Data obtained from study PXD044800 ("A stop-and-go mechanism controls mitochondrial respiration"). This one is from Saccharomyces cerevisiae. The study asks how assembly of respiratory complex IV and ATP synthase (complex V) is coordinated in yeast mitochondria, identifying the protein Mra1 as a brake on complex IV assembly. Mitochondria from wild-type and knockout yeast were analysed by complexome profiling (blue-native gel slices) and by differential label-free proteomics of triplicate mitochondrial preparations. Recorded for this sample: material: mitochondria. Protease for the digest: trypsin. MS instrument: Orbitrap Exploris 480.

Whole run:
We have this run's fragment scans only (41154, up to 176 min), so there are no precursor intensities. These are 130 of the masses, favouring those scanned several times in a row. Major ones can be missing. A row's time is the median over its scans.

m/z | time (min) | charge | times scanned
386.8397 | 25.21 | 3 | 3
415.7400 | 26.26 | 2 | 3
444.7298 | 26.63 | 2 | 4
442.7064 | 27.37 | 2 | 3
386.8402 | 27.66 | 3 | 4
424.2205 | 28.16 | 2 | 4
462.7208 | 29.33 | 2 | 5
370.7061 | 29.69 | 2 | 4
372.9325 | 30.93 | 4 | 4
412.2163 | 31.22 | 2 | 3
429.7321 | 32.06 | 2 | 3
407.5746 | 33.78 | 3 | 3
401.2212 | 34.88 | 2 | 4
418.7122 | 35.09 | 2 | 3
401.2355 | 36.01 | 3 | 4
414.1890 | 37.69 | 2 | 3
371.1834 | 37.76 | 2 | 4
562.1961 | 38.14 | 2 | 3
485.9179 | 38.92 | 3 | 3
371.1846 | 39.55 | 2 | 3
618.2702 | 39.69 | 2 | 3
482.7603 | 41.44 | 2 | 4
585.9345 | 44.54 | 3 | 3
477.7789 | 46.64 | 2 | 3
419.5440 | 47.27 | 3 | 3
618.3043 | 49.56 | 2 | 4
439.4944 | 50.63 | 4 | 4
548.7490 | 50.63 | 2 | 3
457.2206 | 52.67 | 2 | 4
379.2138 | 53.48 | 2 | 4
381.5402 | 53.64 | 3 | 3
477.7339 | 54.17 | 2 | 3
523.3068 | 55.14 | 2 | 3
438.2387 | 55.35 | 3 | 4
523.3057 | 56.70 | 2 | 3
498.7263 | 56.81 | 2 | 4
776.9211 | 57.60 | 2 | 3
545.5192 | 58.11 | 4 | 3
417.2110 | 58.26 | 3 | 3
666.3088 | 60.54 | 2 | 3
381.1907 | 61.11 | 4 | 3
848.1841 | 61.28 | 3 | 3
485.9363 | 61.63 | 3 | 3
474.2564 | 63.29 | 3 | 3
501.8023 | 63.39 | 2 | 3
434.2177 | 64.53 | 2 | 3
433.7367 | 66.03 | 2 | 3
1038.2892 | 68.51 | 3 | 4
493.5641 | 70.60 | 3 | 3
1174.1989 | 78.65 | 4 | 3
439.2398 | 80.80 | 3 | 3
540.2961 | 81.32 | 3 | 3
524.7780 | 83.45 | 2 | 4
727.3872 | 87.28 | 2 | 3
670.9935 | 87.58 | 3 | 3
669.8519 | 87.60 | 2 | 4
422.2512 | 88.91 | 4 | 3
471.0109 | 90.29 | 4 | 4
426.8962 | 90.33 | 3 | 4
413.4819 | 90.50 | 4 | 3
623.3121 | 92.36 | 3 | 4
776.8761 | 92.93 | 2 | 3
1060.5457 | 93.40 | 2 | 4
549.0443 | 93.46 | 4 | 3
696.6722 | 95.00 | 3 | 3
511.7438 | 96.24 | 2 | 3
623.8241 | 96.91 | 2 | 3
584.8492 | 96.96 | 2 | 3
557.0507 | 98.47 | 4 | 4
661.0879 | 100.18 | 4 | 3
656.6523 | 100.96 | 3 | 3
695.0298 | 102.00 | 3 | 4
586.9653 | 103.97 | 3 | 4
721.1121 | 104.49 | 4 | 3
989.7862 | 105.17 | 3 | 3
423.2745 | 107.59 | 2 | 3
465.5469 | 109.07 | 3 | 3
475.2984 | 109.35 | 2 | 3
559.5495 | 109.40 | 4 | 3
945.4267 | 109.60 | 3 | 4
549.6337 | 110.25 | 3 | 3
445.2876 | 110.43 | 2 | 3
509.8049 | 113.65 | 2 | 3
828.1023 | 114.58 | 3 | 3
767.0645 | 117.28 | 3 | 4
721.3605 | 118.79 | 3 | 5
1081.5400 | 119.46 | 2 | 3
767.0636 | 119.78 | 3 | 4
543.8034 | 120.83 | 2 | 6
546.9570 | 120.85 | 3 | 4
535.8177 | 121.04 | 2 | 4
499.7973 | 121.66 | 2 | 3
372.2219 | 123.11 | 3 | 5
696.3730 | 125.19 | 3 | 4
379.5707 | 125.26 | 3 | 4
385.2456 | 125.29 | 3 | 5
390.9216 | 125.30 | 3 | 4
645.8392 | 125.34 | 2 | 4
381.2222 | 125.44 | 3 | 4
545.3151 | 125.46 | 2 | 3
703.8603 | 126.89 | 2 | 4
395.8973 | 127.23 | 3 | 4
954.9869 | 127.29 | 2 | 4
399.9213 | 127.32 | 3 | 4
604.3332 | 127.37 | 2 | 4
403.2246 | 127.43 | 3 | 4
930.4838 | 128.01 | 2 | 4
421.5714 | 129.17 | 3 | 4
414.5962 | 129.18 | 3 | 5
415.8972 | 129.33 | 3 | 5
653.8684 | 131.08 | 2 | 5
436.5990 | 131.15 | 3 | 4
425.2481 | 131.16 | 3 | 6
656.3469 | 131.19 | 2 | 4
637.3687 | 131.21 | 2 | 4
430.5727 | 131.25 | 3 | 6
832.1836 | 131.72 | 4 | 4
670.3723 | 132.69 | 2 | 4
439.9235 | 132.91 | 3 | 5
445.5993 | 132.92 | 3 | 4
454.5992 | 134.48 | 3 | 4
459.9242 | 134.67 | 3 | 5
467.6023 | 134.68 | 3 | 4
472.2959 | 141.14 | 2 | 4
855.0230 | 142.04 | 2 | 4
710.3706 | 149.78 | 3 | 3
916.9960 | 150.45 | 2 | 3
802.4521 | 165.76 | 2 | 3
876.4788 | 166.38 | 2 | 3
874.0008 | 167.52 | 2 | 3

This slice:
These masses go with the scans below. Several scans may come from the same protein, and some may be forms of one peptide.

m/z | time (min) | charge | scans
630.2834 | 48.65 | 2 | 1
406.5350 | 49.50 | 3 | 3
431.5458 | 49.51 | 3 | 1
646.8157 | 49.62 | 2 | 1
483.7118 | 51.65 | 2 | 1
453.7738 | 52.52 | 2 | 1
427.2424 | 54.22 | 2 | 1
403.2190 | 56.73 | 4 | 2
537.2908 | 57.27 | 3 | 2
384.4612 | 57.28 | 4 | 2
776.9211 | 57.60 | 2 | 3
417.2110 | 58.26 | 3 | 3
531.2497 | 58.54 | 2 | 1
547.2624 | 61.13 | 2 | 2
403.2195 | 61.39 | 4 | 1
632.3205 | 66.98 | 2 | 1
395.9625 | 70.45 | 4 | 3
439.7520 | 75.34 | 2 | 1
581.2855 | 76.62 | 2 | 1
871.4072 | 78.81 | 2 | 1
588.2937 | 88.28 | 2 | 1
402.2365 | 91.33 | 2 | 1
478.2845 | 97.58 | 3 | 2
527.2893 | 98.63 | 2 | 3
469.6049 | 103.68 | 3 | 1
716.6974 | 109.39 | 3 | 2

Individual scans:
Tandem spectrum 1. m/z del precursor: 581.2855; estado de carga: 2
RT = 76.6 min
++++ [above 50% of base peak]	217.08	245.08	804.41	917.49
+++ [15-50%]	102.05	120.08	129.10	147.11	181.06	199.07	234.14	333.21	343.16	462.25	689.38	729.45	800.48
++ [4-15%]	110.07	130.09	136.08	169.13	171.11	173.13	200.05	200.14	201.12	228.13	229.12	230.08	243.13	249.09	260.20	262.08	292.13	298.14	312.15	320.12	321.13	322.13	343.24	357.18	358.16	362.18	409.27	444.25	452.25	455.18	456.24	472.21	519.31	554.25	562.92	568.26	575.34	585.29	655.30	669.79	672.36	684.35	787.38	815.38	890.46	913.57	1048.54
Putative peptide: DELDNIEVSK
Match probability: 99%
Lower-ranked matches: none
Source protein: Cytochrome b-c1 complex subunit 7, mitochondrial (QCR7, P00128)
Ion assignments: 217.08: a2 | 245.08: b2 | 804.41: y7 | 917.49: y8 | 234.14: y2 | 689.38: y6 | 462.25: y4 | 129.10: y1-18 | 333.21: y3 | 147.11: y1 | 343.16: int(LDN) | 102.05: Imm-E | 472.21: int(ELDN) | 575.34: y5 | 230.08: int(DN) | 130.09: y1-17 | 201.12: int(LD-28) | 358.16: b3 | 455.18: b4-18 | 787.38: y7-17 | 357.18: int(NIE) | 228.13: int(NI) | 672.36: y6-17 | 456.24: int(LDNI) | 229.12: int(LD) | 243.13: int(EL) | 200.14: int(NI-28)

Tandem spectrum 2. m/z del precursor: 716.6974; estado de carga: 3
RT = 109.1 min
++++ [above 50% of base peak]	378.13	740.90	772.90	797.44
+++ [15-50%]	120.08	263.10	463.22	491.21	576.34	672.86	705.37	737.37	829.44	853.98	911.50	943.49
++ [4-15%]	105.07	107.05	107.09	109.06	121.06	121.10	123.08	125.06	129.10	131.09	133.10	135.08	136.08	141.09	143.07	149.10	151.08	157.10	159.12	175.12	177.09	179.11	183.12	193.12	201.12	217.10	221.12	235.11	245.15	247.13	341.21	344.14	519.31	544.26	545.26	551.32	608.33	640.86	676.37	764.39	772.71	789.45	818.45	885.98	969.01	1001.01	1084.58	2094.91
Putative peptide: FDDLIAEENPIM(ox)QTALRR
Match probability: 99%
Lower-ranked matches: none
Source protein: Cytochrome b-c1 complex subunit 7, mitochondrial (QCR7, P00128)
Ion assignments: 772.90: y13^2 | 740.90: y13-64^2 | 378.13: b3 | 797.44: y14-64^2 | 829.44: y14^2 | 120.08: Imm-F | 911.50: y16-64^2 | 705.37: y12-64^2 | 737.37: y12^2 | 943.49: y16^2 | 576.34: y10-64^2 | 263.10: b2 | 672.86: y11^2 | 463.22: a4 | 853.98: y15-64^2 | 491.21: b4 | 885.98: y15^2 | 640.86: y11-64^2 | 1001.01: y17^2 | 969.01: y17-64^2 | 608.33: y10^2 | 235.11: a2 | 175.12: y1 | 1084.58: y9-17 | 551.32: y9^2 | 519.31: y9-64^2 | 344.14: int(DDL) | 764.39: y13-17^2

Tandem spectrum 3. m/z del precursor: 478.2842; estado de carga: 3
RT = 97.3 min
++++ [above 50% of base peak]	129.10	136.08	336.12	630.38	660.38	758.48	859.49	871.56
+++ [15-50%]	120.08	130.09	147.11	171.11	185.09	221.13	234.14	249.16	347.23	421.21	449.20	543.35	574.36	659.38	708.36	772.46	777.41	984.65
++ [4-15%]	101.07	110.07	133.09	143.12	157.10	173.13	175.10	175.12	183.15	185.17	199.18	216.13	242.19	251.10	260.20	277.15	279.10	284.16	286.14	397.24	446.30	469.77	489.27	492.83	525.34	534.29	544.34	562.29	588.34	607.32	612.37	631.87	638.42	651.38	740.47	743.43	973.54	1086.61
Putative peptide: IGDYILKSPVLSK
Match probability: 99%
Lower-ranked matches: none
Source protein: Cytochrome b-c1 complex subunit 7, mitochondrial (QCR7, P00128)
Ion assignments: 136.08: Imm-Y | 871.56: y8 | 660.38: y12^2 | 336.12: int(GDY) | 758.48: y7 | 129.10: y1-18 | 630.38: y6 | 234.14: y2 | 147.11: y1 | 449.20: b4 | 543.35: y5 | 347.23: y3 | 130.09: y1-17 | 249.16: int(YI-28) | 984.65: y9 | 421.21: a4 | 185.09: int(SP) | 574.36: y10^2 | 171.11: b2 | 157.10: int(SP-28) | 562.29: b5 | 612.37: y6-18 | 525.34: y5-18 | 397.24: int(SPVL) | 216.13: y2-18 | 242.19: int(LK) | 651.38: y12-18^2 | 279.10: int(DY) | 534.29: a5 | 251.10: int(DY-28) | 277.15: int(YI) | 631.87: y11^2 | 143.12: a2 | 286.14: b3 | 492.83: y9^2 | 1086.61: b10 | 284.16: int(SPV) | 446.30: y4 | 740.47: y7-18

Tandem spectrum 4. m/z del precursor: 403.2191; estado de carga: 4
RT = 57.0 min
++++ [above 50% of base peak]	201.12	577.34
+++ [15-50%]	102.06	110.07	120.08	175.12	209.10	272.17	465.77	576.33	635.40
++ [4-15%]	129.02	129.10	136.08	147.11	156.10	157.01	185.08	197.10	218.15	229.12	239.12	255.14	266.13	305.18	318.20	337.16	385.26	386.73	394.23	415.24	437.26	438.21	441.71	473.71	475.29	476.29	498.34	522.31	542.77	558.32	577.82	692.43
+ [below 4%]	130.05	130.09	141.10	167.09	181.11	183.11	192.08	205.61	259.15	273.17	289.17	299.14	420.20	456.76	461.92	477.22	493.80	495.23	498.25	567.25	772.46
Putative peptide: AHQTELTH(cam)HLLPR
Match probability: 45%
Lower-ranked matches: AHQTE(cam)LTHHLLPR 10%
Positional isomers that this scan does not fully resolve.
Source protein: Cytochrome b-c1 complex subunit 7, mitochondrial (QCR7, P00128), if the peptide is right
Ion assignments, assuming the first: 272.17: y2 | 465.77: y7^2 | 175.12: y1 | 110.07: Imm-H | 635.40: y5 | 209.10: b2 | 102.06: Imm-E | 415.24: y6^2 | 498.34: y4 | 522.31: y8^2 | 385.26: y3 | 577.82: y9-18^2 | 337.16: b3 | 255.14: y2-17 | 318.20: y5^2 | 438.21: b4 | 181.11: a2 | 420.20: b4-18 | 567.25: b5 | 456.76: y7-18^2

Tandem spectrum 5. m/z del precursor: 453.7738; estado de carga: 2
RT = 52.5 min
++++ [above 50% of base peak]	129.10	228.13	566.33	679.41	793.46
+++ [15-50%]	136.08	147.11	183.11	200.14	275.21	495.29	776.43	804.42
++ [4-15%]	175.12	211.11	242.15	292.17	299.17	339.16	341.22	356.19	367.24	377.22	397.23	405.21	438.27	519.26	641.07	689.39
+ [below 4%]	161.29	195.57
Putative peptide: INLAGYKK
Match probability: 99%
Lower-ranked matches: none
Source protein: Cytochrome b-c1 complex subunit 7, mitochondrial (QCR7, P00128)
Ion assignments: 793.46: y7 | 679.41: y6 | 228.13: b2 | 129.10: y1-18 | 566.33: y5 | 495.29: y4 | 136.08: Imm-Y | 200.14: a2 | 776.43: y7-17 | 275.21: y2 | 147.11: y1 | 292.17: int(YK) | 211.11: b2-17 | 341.22: b3 | 438.27: y3 | 356.19: int(NLAG) | 397.23: y7^2 | 242.15: int(LAG) | 405.21: int(LAGY) | 299.17: int(NLA)

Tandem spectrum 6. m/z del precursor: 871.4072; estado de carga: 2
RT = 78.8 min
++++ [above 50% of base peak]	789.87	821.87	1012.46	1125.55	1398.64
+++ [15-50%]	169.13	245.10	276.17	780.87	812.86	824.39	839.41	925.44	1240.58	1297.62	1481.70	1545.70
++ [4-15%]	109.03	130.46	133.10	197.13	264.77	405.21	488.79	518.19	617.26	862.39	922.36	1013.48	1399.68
Putative peptide: VPM(ox)TGDLSTGNTFETR
Match probability: 99%
Lower-ranked matches: none
Source protein: Cytochrome b translational activator protein CBS1, mitochondrial (CBS1, P14066)
Ion assignments: 821.87: y15^2 | 1012.46: y9 | 789.87: y15-64^2 | 1398.64: y13 | 1125.55: y10 | 1297.62: y12 | 839.41: p-64^2 | 925.44: y8 | 824.39: y7 | 245.10: int(PM(ox)) | 276.17: y2 | 1240.58: y11 | 812.86: y15-18^2 | 1545.70: y14 | 169.13: a2 | 862.39: p-18^2 | 518.19: int(PM(ox)TGD) | 197.13: b2 | 405.21: y3 | 617.26: b6

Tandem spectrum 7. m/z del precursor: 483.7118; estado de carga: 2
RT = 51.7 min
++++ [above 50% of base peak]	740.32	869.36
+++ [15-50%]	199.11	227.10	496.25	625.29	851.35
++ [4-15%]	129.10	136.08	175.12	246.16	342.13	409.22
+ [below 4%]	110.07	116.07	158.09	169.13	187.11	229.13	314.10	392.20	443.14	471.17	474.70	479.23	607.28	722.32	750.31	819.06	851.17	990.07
Putative peptide: PEDESYAR
Match probability: 99%
Lower-ranked matches: none
Source protein: Cytochrome b-c1 complex subunit 7, mitochondrial (QCR7, P00128)
Ion assignments: 869.36: y7 | 740.32: y6 | 199.11: a2 | 625.29: y5 | 496.25: y4 | 227.10: b2 | 851.35: y7-18 | 175.12: y1 | 342.13: b3 | 136.08: Imm-Y | 246.16: y2 | 409.22: y3 | 607.28: y5-18 | 474.70: p-18^2 | 229.13: y2-17 | 471.17: b4 | 158.09: y1-17 | 722.32: y6-18

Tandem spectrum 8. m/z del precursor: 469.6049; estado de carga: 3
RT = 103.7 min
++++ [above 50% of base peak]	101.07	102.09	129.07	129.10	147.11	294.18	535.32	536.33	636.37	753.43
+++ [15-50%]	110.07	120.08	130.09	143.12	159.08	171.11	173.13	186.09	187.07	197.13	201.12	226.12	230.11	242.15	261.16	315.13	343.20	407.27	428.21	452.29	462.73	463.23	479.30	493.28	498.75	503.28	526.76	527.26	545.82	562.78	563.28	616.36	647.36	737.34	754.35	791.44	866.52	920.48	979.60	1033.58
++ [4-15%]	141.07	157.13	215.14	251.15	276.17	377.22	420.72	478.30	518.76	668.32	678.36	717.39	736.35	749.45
Putative peptide: LGEQLIHLEINK
Match probability: 99%
Lower-ranked matches: none
Source protein: Cytochrome b translational activator protein CBS1, mitochondrial (CBS1, P14066)
Ion assignments: 129.10: y1-18 | 636.37: b6-18 | 101.07: Imm-Q | 753.43: y6 | 147.11: y1 | 315.13: int(GEQ) | 647.36: y11^2 | 171.11: b2 | 866.52: y7 | 130.09: y1-17 | 110.07: Imm-H | 261.16: y2 | 428.21: b4 | 1033.58: b9 | 503.28: y4 | 979.60: y8 | 616.36: y5 | 545.82: y9-17^2 | 143.12: a2 | 493.28: int(IHLE) | 791.44: b7 | 377.22: y6^2
Likely interfering peptide: GKHDTAGSIGAGALTGALFK (4+, m/z 468.75): 294.18: y2 | 407.27: y3 | 478.30: y4 | 535.32: y5 | 749.45: y7 | 754.35: b8

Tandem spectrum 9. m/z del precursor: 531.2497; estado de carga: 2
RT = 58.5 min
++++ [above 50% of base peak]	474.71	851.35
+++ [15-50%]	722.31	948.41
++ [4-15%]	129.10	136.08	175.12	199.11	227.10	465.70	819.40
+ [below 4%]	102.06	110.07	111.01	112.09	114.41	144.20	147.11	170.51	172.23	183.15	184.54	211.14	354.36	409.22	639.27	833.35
Putative peptide: LPED(-h2o)ESYAR
Match probability: 40%
Lower-ranked matches: LPEDES(-h2o)YAR 25%; LPEDE(-h2o)SYAR 25%
Positional isomers that this scan does not fully resolve.
Source protein: Cytochrome b-c1 complex subunit 7, mitochondrial (QCR7, P00128)
Ion assignments, assuming the first: 474.71: y8^2 | 851.35: y7 | 948.41: y8 | 722.31: y6 | 175.12: y1 | 465.70: y8-18^2 | 136.08: Imm-Y | 199.11: int(PE-28) | 227.10: int(PE) | 833.35: y7-18 | 183.15: a2 | 409.22: y3 | 102.06: Imm-E | 112.09: Imm-R-17 | 211.14: b2

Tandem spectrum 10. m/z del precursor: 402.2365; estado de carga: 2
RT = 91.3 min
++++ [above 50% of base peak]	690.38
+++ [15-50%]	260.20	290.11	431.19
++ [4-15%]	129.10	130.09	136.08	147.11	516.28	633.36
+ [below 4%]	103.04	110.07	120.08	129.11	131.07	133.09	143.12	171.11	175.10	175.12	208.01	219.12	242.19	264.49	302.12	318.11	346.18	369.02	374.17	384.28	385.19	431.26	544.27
Putative peptide: IGD(-h2o)YILK
Match probability: 85%
Lower-ranked matches: none
Source protein: Cytochrome b-c1 complex subunit 7, mitochondrial (QCR7, P00128)
Ion assignments: 690.38: y6 | 260.20: y2 | 431.19: b4 | 147.11: y1 | 129.10: y1-18 | 516.28: a5 | 130.09: y1-17 | 136.08: Imm-Y | 633.36: y5 | 318.11: int(GD(-h2o)Y) | 242.19: y2-18 | 544.27: b5 | 143.12: a2 | 171.11: b2 | 374.17: int(D(-h2o)YI)

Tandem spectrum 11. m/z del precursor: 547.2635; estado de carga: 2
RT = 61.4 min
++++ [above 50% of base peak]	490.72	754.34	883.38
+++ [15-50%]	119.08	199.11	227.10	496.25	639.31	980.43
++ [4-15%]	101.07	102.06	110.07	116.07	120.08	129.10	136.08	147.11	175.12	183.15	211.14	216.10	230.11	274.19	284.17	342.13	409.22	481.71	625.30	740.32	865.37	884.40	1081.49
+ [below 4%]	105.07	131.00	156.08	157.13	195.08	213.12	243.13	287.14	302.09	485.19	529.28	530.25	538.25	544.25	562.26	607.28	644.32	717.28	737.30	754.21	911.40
Putative peptide: LPED(me)ESYAR
Match probability: 45%
Lower-ranked matches: LPEDE(me)SYAR 35%; LPE(me)DESYAR 10%
Positional isomers that this scan does not fully resolve.
Source protein: Cytochrome b-c1 complex subunit 7, mitochondrial (QCR7, P00128)
Ion assignments, assuming the first: 490.72: y8^2 | 883.38: y7 | 754.34: y6 | 980.43: y8 | 199.11: int(PE-28) | 496.25: y4 | 227.10: int(PE) | 175.12: y1 | 183.15: a2 | 865.37: y7-18 | 481.71: y8-18^2 | 211.14: b2 | 625.30: y5 | 409.22: y3 | 136.08: Imm-Y | 102.06: Imm-E | 485.19: int(PED(me)E) | 538.25: p-18^2 | 607.28: y5-18

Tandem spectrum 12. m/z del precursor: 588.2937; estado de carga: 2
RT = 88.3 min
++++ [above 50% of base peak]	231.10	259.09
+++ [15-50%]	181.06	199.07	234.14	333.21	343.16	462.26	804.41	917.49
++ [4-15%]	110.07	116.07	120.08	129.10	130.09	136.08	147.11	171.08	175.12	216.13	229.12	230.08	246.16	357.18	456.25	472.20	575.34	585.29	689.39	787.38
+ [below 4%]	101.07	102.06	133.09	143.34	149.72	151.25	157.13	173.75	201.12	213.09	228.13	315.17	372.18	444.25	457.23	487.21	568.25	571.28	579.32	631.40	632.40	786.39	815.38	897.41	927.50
Putative peptide: no confident match

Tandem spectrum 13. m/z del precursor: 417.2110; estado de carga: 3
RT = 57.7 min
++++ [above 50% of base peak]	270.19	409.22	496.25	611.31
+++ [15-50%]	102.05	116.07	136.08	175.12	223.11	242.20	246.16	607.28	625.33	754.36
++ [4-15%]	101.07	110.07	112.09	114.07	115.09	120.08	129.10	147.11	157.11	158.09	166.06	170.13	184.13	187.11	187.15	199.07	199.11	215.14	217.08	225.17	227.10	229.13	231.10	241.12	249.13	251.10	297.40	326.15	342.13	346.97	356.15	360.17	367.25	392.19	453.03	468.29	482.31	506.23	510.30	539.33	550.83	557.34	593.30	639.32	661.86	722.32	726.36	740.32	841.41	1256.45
Compared with scan 7, this peptide measures about 283.20 Da heavier. Shared peaks include that scan's y1, y2, y3, y4 and y6. Moved by the same mass: scan 7's b2 to 510.30 (b4 here), b3 to 625.33 (b5 here).
Putative peptide: RLPE(me)DESYAR
Match probability: 90%
Lower-ranked matches: none
Source protein: Cytochrome b-c1 complex subunit 7, mitochondrial (QCR7, P00128)
Ion assignments: 270.19: b2 | 496.25: y4 | 409.22: y3 | 625.33: b5 | 175.12: y1 | 136.08: Imm-Y | 246.16: y2 | 242.20: a2 | 102.05: Imm-E | 607.28: y5-18 | 223.11: int(SY-28) | 510.30: b4 | 740.32: y6 | 229.13: y2-17 | 482.31: a4 | 157.11: y1-18 | 158.09: y1-17 | 112.09: Imm-R-17 | 251.10: int(SY) | 356.15: int(PE(me)D) | 184.13: b3^2 | 392.19: y3-17 | 841.41: b7 | 367.25: b3 | 241.12: int(PE(me))

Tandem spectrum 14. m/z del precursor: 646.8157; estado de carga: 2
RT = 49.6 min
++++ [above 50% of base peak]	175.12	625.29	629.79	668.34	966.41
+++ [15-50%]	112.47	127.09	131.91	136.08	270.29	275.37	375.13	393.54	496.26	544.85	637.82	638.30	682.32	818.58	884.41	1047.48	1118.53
Putative peptide: (cam)-RLPEDESYAR
Match probability: 35%
Lower-ranked matches: RLPED(cam)ESYAR 15%; RLPE(cam)DESYAR 10%
Positional isomers that this scan does not fully resolve.
Source protein: Cytochrome b-c1 complex subunit 7, mitochondrial (QCR7, P00128), if the peptide is right
Ion assignments, assuming the first: 966.41: y8 | 625.29: y5 | 668.34: b5 | 175.12: y1 | 136.08: Imm-Y | 1047.48: b8 | 496.26: y4 | 638.30: p-17^2 | 1118.53: b9 | 884.41: b7 | 637.82: p-18^2

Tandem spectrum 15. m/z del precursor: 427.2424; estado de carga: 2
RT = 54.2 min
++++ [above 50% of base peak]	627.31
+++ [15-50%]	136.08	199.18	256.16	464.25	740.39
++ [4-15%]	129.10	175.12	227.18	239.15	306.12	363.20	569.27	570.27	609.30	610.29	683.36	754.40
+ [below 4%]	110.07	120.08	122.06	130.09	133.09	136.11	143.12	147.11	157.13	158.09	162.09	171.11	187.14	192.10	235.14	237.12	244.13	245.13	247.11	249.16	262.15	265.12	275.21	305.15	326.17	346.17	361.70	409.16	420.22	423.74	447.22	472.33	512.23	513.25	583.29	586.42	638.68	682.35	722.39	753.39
Putative peptide: LLYTTSR
Match probability: 99%
Lower-ranked matches: none
Source protein: Cytochrome b translational activator protein CBS1, mitochondrial (CBS1, P14066)
Ion assignments: 627.31: y5 | 199.18: a2 | 740.39: y6 | 464.25: y4 | 136.08: Imm-Y | 227.18: b2 | 609.30: y5-18 | 175.12: y1 | 363.20: y3 | 610.29: y5-17 | 346.17: y3-17 | 245.13: y2-17 | 158.09: y1-17 | 237.12: int(YT-28) | 262.15: y2 | 265.12: int(YT) | 305.15: y5-18^2 | 447.22: y4-17 | 361.70: y6-18^2 | 247.11: int(YT-18)

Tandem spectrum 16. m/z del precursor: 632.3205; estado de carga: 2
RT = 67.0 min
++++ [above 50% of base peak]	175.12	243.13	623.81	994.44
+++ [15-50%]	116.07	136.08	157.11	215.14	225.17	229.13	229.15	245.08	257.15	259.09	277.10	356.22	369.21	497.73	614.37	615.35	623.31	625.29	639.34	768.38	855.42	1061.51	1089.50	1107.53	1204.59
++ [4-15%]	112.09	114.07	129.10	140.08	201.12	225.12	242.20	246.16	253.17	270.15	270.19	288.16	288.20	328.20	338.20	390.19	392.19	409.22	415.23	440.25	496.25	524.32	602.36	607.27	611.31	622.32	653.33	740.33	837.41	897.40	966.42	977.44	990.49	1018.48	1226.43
Putative peptide: no reliable match

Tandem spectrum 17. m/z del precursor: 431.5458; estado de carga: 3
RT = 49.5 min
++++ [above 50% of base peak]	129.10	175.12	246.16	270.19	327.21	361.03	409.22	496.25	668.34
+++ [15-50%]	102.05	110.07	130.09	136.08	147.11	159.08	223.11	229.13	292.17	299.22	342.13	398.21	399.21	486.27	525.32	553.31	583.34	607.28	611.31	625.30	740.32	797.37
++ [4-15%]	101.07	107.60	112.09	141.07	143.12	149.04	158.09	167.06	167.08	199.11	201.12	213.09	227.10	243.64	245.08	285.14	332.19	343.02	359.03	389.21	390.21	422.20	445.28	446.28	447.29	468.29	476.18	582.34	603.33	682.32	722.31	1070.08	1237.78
Against scan 13, this peptide measures about 43.00 Da heavier. Shared peaks include that scan's y1, y2, y3, y4 and y6. Moved by the same mass: scan 13's b4 to 553.31, b5 to 668.34.
Putative peptide: (cam)-RLPEDESYAR
Match probability: 60%
Lower-ranked matches: RLPE(cam)DESYAR 10%
Positional isomers that this scan does not fully resolve.
Source protein: Cytochrome b-c1 complex subunit 7, mitochondrial (QCR7, P00128), if the peptide is right
Ion assignments, assuming the first: 327.21: b2 | 496.25: y4 | 409.22: y3 | 668.34: b5 | 175.12: y1 | 246.16: y2 | 136.08: Imm-Y | 607.28: y5-18 | 102.05: Imm-E | 553.31: b4 | 299.22: a2 | 740.32: y6 | 525.32: a4 | 342.13: int(PED) | 229.13: y2-17 | 625.30: y5 | 158.09: y1-17 | 245.08: int(ED) | 722.31: y6-18 | 227.10: int(PE) | 112.09: Imm-R-17 | 199.11: int(PE-28)

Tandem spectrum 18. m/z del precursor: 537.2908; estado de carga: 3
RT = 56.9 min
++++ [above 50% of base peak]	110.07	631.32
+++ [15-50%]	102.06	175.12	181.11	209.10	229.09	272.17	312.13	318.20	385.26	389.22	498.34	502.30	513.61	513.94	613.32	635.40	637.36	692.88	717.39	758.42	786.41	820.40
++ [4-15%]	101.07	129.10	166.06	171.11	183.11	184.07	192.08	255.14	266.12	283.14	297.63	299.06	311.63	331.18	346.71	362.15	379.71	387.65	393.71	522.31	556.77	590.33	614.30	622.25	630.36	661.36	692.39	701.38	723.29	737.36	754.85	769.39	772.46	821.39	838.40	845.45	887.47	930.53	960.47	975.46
Putative peptide: AHQTE(cam)LTHHLLPR
Match probability: 30%
Lower-ranked matches: AHQTELTH(cam)HLLPR 20%
Positional isomers that this scan does not fully resolve.
Source protein: Cytochrome b-c1 complex subunit 7, mitochondrial (QCR7, P00128), if the peptide is right
Ion assignments, assuming the first: 110.07: Imm-H | 498.34: y4 | 692.88: y11-17^2 | 175.12: y1 | 209.10: b2 | 635.40: y5 | 820.40: b7-18 | 318.20: y5^2 | 513.61: y12^3 | 272.17: y2 | 637.36: y10^2 | 181.11: a2 | 385.26: y3 | 701.38: y11^2 | 975.46: b8 | 737.36: b6 | 255.14: y2-17 | 838.40: b7 | 101.07: Imm-Q | 266.12: int(HQ) | 556.77: b9^2 | 772.46: y6

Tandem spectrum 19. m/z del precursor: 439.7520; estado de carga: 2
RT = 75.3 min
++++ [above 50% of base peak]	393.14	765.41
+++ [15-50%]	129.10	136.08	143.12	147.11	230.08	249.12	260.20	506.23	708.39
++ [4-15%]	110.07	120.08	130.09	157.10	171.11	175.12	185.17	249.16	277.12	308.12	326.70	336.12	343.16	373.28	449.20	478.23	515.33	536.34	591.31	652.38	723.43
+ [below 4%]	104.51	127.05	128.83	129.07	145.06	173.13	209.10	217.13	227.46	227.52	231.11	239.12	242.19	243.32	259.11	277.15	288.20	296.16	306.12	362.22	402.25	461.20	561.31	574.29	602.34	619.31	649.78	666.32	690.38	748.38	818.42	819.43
Compared with scan 10, the neutral mass is about 75.03 Da heavier. Recurring here: scan 10's b2, y1 and y2. Moved by the same mass: scan 10's b4 to 506.23, b5 to 619.31, y5 to 708.39, y6 to 765.41.
Putative peptide: IGD(cam)YILK
Match probability: 90%
Lower-ranked matches: none
Source protein: Cytochrome b-c1 complex subunit 7, mitochondrial (QCR7, P00128)
Ion assignments: 765.41: y6 | 393.14: int(GD(cam)Y) | 230.08: int(GD(cam)) | 129.10: y1-18 | 506.23: b4 | 147.11: y1 | 260.20: y2 | 136.08: Imm-Y | 143.12: a2 | 708.39: y5 | 478.23: a4 | 171.11: b2 | 130.09: y1-17 | 336.12: int(D(cam)Y) | 343.16: b3 | 373.28: y3 | 308.12: int(D(cam)Y-28) | 536.34: y4 | 449.20: int(D(cam)YI) | 249.16: int(YI-28) | 591.31: a5 | 277.15: int(YI) | 619.31: b5 | 748.38: y6-17 | 690.38: y5-18 | 242.19: y2-18

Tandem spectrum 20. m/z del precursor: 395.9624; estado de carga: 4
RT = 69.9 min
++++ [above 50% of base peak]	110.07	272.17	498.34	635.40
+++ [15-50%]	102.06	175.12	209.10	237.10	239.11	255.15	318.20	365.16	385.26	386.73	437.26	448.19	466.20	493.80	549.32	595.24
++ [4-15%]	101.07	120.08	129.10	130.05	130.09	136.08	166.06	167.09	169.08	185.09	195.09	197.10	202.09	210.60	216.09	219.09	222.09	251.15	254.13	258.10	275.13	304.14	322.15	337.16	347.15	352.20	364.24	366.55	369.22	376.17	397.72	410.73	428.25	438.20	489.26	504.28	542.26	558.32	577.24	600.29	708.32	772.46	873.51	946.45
Putative peptide: (fo)-AHQTELTHHLLPR
Match probability: 85%
Lower-ranked matches: none
Source protein: Cytochrome b-c1 complex subunit 7, mitochondrial (QCR7, P00128)
Ion assignments: 635.40: y5 | 110.07: Imm-H | 272.17: y2 | 498.34: y4 | 386.73: y6^2 | 102.06: Imm-E | 318.20: y5^2 | 437.26: y7^2 | 239.11: int(TH) | 385.26: y3 | 466.20: b4 | 448.19: b4-18 | 175.12: y1 | 237.10: b2 | 365.16: b3 | 209.10: a2 | 493.80: y8^2 | 549.32: y9-18^2 | 255.15: y2-17 | 595.24: b5 | 772.46: y6 | 577.24: b5-18 | 275.13: int(HH) | 347.15: b3-18 | 542.26: b9^2 | 337.16: a3 | 558.32: y9^2 | 352.20: int(LTH) | 251.15: int(HL) | 101.07: Imm-Q | 376.17: int(THH) | 489.26: int(LTHH) | 219.09: b2-18 | 428.25: y7-18^2 | 873.51: y7 | 364.24: int(HLL)

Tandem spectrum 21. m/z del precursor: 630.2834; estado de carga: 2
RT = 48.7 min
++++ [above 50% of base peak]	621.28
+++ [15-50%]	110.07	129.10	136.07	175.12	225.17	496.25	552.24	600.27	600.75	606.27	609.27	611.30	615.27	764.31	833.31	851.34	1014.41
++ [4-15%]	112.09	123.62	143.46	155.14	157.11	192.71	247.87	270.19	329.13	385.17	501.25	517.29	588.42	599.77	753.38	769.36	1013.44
Against scan 13, the neutral mass is about 9.94 Da heavier. Recurring here: scan 13's b2, y1 and y4. Moved by the same mass: scan 13's b7 to 851.34.
Putative peptide: RLPEDESYAR, carrying an aluminium ion in place of three protons (+23.958 Da) at an undetermined site
Match probability: 90%
Lower-ranked matches: none
Source protein: Cytochrome b-c1 complex subunit 7, mitochondrial (QCR7, P00128)
Ion assignments: 621.28: p-18^2 | 175.12: y1 | 496.25: y4 | 136.07: Imm-Y | 552.24: y9^2 | 851.34: b7 | 611.30: b5 | 764.31: b6 | 1014.41: b8 | 157.11: y1-18 | 112.09: Imm-R-17 | 270.19: b2

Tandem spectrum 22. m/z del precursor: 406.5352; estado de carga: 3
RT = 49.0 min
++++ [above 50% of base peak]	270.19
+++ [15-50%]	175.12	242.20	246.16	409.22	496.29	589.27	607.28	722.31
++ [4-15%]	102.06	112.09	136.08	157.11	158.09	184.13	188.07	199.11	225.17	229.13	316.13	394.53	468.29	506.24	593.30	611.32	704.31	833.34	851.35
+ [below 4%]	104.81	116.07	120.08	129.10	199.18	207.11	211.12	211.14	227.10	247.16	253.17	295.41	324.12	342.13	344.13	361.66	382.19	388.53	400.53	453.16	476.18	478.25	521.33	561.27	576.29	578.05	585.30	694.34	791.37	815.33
Relative to scan 13, this peptide measures about 32.03 Da lighter. The peaks in common include that scan's b2, b3^2, y1, y2 and y3.
Putative peptide: RLPEDES(-h2o)YAR
Match probability: 65%
Lower-ranked matches: RLPEDE(-h2o)SYAR 20%
Positional isomers that this scan does not fully resolve.
Source protein: Cytochrome b-c1 complex subunit 7, mitochondrial (QCR7, P00128)
Ion assignments, assuming the first: 270.19: b2 | 607.28: y5 | 246.16: y2 | 409.22: y3 | 722.31: y6 | 175.12: y1 | 496.29: b4 | 242.20: a2 | 589.27: y5-18 | 136.08: Imm-Y | 468.29: a4 | 157.11: y1-18 | 611.32: b5 | 593.30: b5-18 | 102.06: Imm-E | 199.11: int(PE-28) | 833.34: y7-18 | 184.13: b3^2 | 704.31: y6-18 | 229.13: y2-17 | 112.09: Imm-R-17 | 158.09: y1-17 | 851.35: y7 | 227.10: int(PE) | 342.13: int(PED) | 400.53: p-18^3 | 253.17: b2-17 | 324.12: int(PED-18) | 211.14: int(LP) | 361.66: y6^2 | 791.37: b7-18 | 478.25: y4

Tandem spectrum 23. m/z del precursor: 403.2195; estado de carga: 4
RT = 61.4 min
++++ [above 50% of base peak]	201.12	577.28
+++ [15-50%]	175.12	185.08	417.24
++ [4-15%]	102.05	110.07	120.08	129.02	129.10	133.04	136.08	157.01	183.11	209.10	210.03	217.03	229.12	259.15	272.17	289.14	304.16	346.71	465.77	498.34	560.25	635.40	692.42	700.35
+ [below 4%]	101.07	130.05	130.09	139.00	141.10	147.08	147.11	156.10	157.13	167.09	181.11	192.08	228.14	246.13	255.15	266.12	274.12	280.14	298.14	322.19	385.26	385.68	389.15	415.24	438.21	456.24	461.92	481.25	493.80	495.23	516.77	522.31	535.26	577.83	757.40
Against scan 20, this peptide measures about 29.03 Da heavier. Shared peaks include scan 20's y1, y2, y3 and y4.
Putative peptide: AHQTELTHH(cam)LLPR
Match probability: 70%
Lower-ranked matches: none
Source protein: Cytochrome b-c1 complex subunit 7, mitochondrial (QCR7, P00128), if the peptide is right
Ion assignments: 175.12: y1 | 110.07: Imm-H | 102.05: Imm-E | 272.17: y2 | 209.10: b2 | 498.34: y4 | 465.77: y7^2 | 346.71: y5^2 | 692.42: y5 | 415.24: y6^2 | 385.26: y3 | 522.31: y8^2 | 438.21: b4 | 255.15: y2-17 | 577.83: y9-18^2 | 181.11: a2 | 101.07: Imm-Q

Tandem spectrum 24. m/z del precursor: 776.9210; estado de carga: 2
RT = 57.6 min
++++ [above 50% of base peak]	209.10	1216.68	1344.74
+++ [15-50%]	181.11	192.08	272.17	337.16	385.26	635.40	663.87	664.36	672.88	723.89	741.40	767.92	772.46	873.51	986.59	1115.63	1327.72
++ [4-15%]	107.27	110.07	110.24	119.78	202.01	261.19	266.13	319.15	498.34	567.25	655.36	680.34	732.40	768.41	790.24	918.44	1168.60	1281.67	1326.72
Relative to scan 20, this peptide measures about 27.99 Da lighter. Shared peaks include that scan's y2, y3, y4, y5, y6 and y7. Shifted by that mass: that scan's b2 to 209.10, b3 to 337.16, b5 to 567.25.
Putative peptide: AHQTELTHHLLPR
Match probability: 99%
Lower-ranked matches: none
Source protein: Cytochrome b-c1 complex subunit 7, mitochondrial (QCR7, P00128)
Ion assignments: 1216.68: y10 | 209.10: b2 | 1344.74: y11 | 1115.63: y9 | 635.40: y5 | 873.51: y7 | 272.17: y2 | 986.59: y8 | 772.46: y6 | 337.16: b3 | 664.36: y11-17^2 | 741.40: y12^2 | 767.92: p-18^2 | 672.88: y11^2 | 181.11: a2 | 663.87: y11-18^2 | 385.26: y3 | 1327.72: y11-17 | 567.25: b5 | 1326.72: y11-18 | 768.41: p-17^2 | 1281.67: b11 | 110.07: Imm-H | 732.40: y12-18^2 | 1168.60: b10 | 918.44: b8 | 498.34: y4 | 266.13: int(HQ) | 680.34: b6 | 319.15: b3-18

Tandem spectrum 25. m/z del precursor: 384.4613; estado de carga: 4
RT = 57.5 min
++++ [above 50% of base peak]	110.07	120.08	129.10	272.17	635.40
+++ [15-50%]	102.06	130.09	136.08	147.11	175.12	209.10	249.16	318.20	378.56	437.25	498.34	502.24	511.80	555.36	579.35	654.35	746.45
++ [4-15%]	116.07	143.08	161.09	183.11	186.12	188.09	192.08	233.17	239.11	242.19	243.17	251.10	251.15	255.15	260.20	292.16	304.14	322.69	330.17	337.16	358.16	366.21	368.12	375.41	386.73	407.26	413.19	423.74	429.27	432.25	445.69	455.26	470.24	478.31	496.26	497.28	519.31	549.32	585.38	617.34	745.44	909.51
Compared with scan 24, this peptide measures about 18.01 Da lighter. Shared peaks include scan 24's b2, b3, y2, y4 and y5.
Putative peptide: AHQTE(-h2o)LTHHLLPR
Match probability: 70%
Lower-ranked matches: AHQT(-h2o)ELTHHLLPR 10%; AHQTELT(-h2o)HHLLPR 5%
Positional isomers that this scan does not fully resolve.
Source protein: Cytochrome b-c1 complex subunit 7, mitochondrial (QCR7, P00128)
Ion assignments, assuming the first: 110.07: Imm-H | 635.40: y5 | 272.17: y2 | 209.10: b2 | 498.34: y4 | 175.12: y1 | 318.20: y5^2 | 437.25: y7^2 | 337.16: b3 | 549.32: y9^2 | 386.73: y6^2 | 255.15: y2-17

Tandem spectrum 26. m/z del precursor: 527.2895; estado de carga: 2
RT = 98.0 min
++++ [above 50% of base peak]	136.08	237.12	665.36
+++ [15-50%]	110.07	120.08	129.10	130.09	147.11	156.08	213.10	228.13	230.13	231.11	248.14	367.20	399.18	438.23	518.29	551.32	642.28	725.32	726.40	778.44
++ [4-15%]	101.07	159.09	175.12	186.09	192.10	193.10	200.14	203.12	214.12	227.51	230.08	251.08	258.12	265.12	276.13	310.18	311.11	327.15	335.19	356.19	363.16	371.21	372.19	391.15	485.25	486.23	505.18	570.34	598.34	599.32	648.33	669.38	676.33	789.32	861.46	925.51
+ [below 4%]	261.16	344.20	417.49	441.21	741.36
Putative peptide: QFINLAGYK
Match probability: 99%
Lower-ranked matches: none
Source protein: Cytochrome b-c1 complex subunit 7, mitochondrial (QCR7, P00128)
Ion assignments: 136.08: Imm-Y | 665.36: y6 | 778.44: y7 | 518.29: p-18^2 | 438.23: y4 | 120.08: Imm-F | 147.11: y1 | 129.10: y1-18 | 551.32: y5 | 367.20: y3 | 248.14: a2 | 726.40: b7-18 | 228.13: int(IN) | 130.09: y1-17 | 598.34: b5-18 | 101.07: a1 | 648.33: y6-17 | 258.12: b2-18 | 310.18: y2 | 485.25: b4-18 | 669.38: b6-18 | 925.51: y8 | 276.13: b2 | 200.14: int(IN-28) | 599.32: b5-17 | 372.19: b3-17 | 486.23: b4-17 | 371.21: b3-18 | 356.19: int(NLAG) | 261.16: int(FI)

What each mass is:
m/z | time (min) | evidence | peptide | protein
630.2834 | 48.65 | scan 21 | RLPEDESYAR plus an aluminium ion in place of three protons (+23.958 Da), site not determined | QCR7
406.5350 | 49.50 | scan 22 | RLPEDES(-h2o)YAR (site uncertain) | QCR7
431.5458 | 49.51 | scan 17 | (cam)-RLPEDESYAR (uncertain) | QCR7, if the peptide is right
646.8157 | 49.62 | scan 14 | (cam)-RLPEDESYAR (only a guess) | QCR7, if the peptide is right
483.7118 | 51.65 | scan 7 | PEDESYAR | QCR7
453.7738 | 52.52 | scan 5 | INLAGYKK | QCR7
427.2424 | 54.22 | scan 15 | LLYTTSR | CBS1
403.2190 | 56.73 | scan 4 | AHQTELTH(cam)HLLPR (only a guess) | QCR7, if the peptide is right
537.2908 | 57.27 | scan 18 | AHQTE(cam)LTHHLLPR (only a guess) | QCR7, if the peptide is right
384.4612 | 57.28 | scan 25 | AHQTE(-h2o)LTHHLLPR (site uncertain) | QCR7
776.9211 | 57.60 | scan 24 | AHQTELTHHLLPR | QCR7
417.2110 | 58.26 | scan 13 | RLPE(me)DESYAR | QCR7
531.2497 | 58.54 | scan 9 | LPED(-h2o)ESYAR (site uncertain) | QCR7
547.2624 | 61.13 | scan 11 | LPED(me)ESYAR (site uncertain) | QCR7
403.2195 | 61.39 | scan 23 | AHQTELTHH(cam)LLPR (uncertain) | QCR7, if the peptide is right
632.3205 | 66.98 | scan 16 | unlabelled | -
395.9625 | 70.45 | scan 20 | (fo)-AHQTELTHHLLPR | QCR7
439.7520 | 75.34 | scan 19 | IGD(cam)YILK | QCR7
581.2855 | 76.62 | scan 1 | DELDNIEVSK | QCR7
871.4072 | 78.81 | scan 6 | VPM(ox)TGDLSTGNTFETR | CBS1
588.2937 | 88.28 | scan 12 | unlabelled | -
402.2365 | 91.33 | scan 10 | IGD(-h2o)YILK | QCR7
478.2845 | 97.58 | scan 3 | IGDYILKSPVLSK | QCR7
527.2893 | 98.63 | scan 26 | QFINLAGYK | QCR7
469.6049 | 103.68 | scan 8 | LGEQLIHLEINK | CBS1
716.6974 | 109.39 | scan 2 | FDDLIAEENPIM(ox)QTALRR | QCR7

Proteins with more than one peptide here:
- Scans 1, 2, 3, 5, 7, 9, 10, 11, 13, 19, 20, 21, 22, 24, 25 and 26: 10 peptides of Cytochrome b-c1 complex subunit 7, mitochondrial (QCR7, P00128). These scans cover residues 11-23, 31-40, 45-71, 78-90 and 118-127 of its 127 residues. Scans 4, 14, 17, 18 and 23 may belong here too.
- Scans 6, 8 and 15: 3 peptides of Cytochrome b translational activator protein CBS1, mitochondrial (CBS1, P14066). These scans cover residues 65-71, 77-92 and 99-110 of its 229 residues.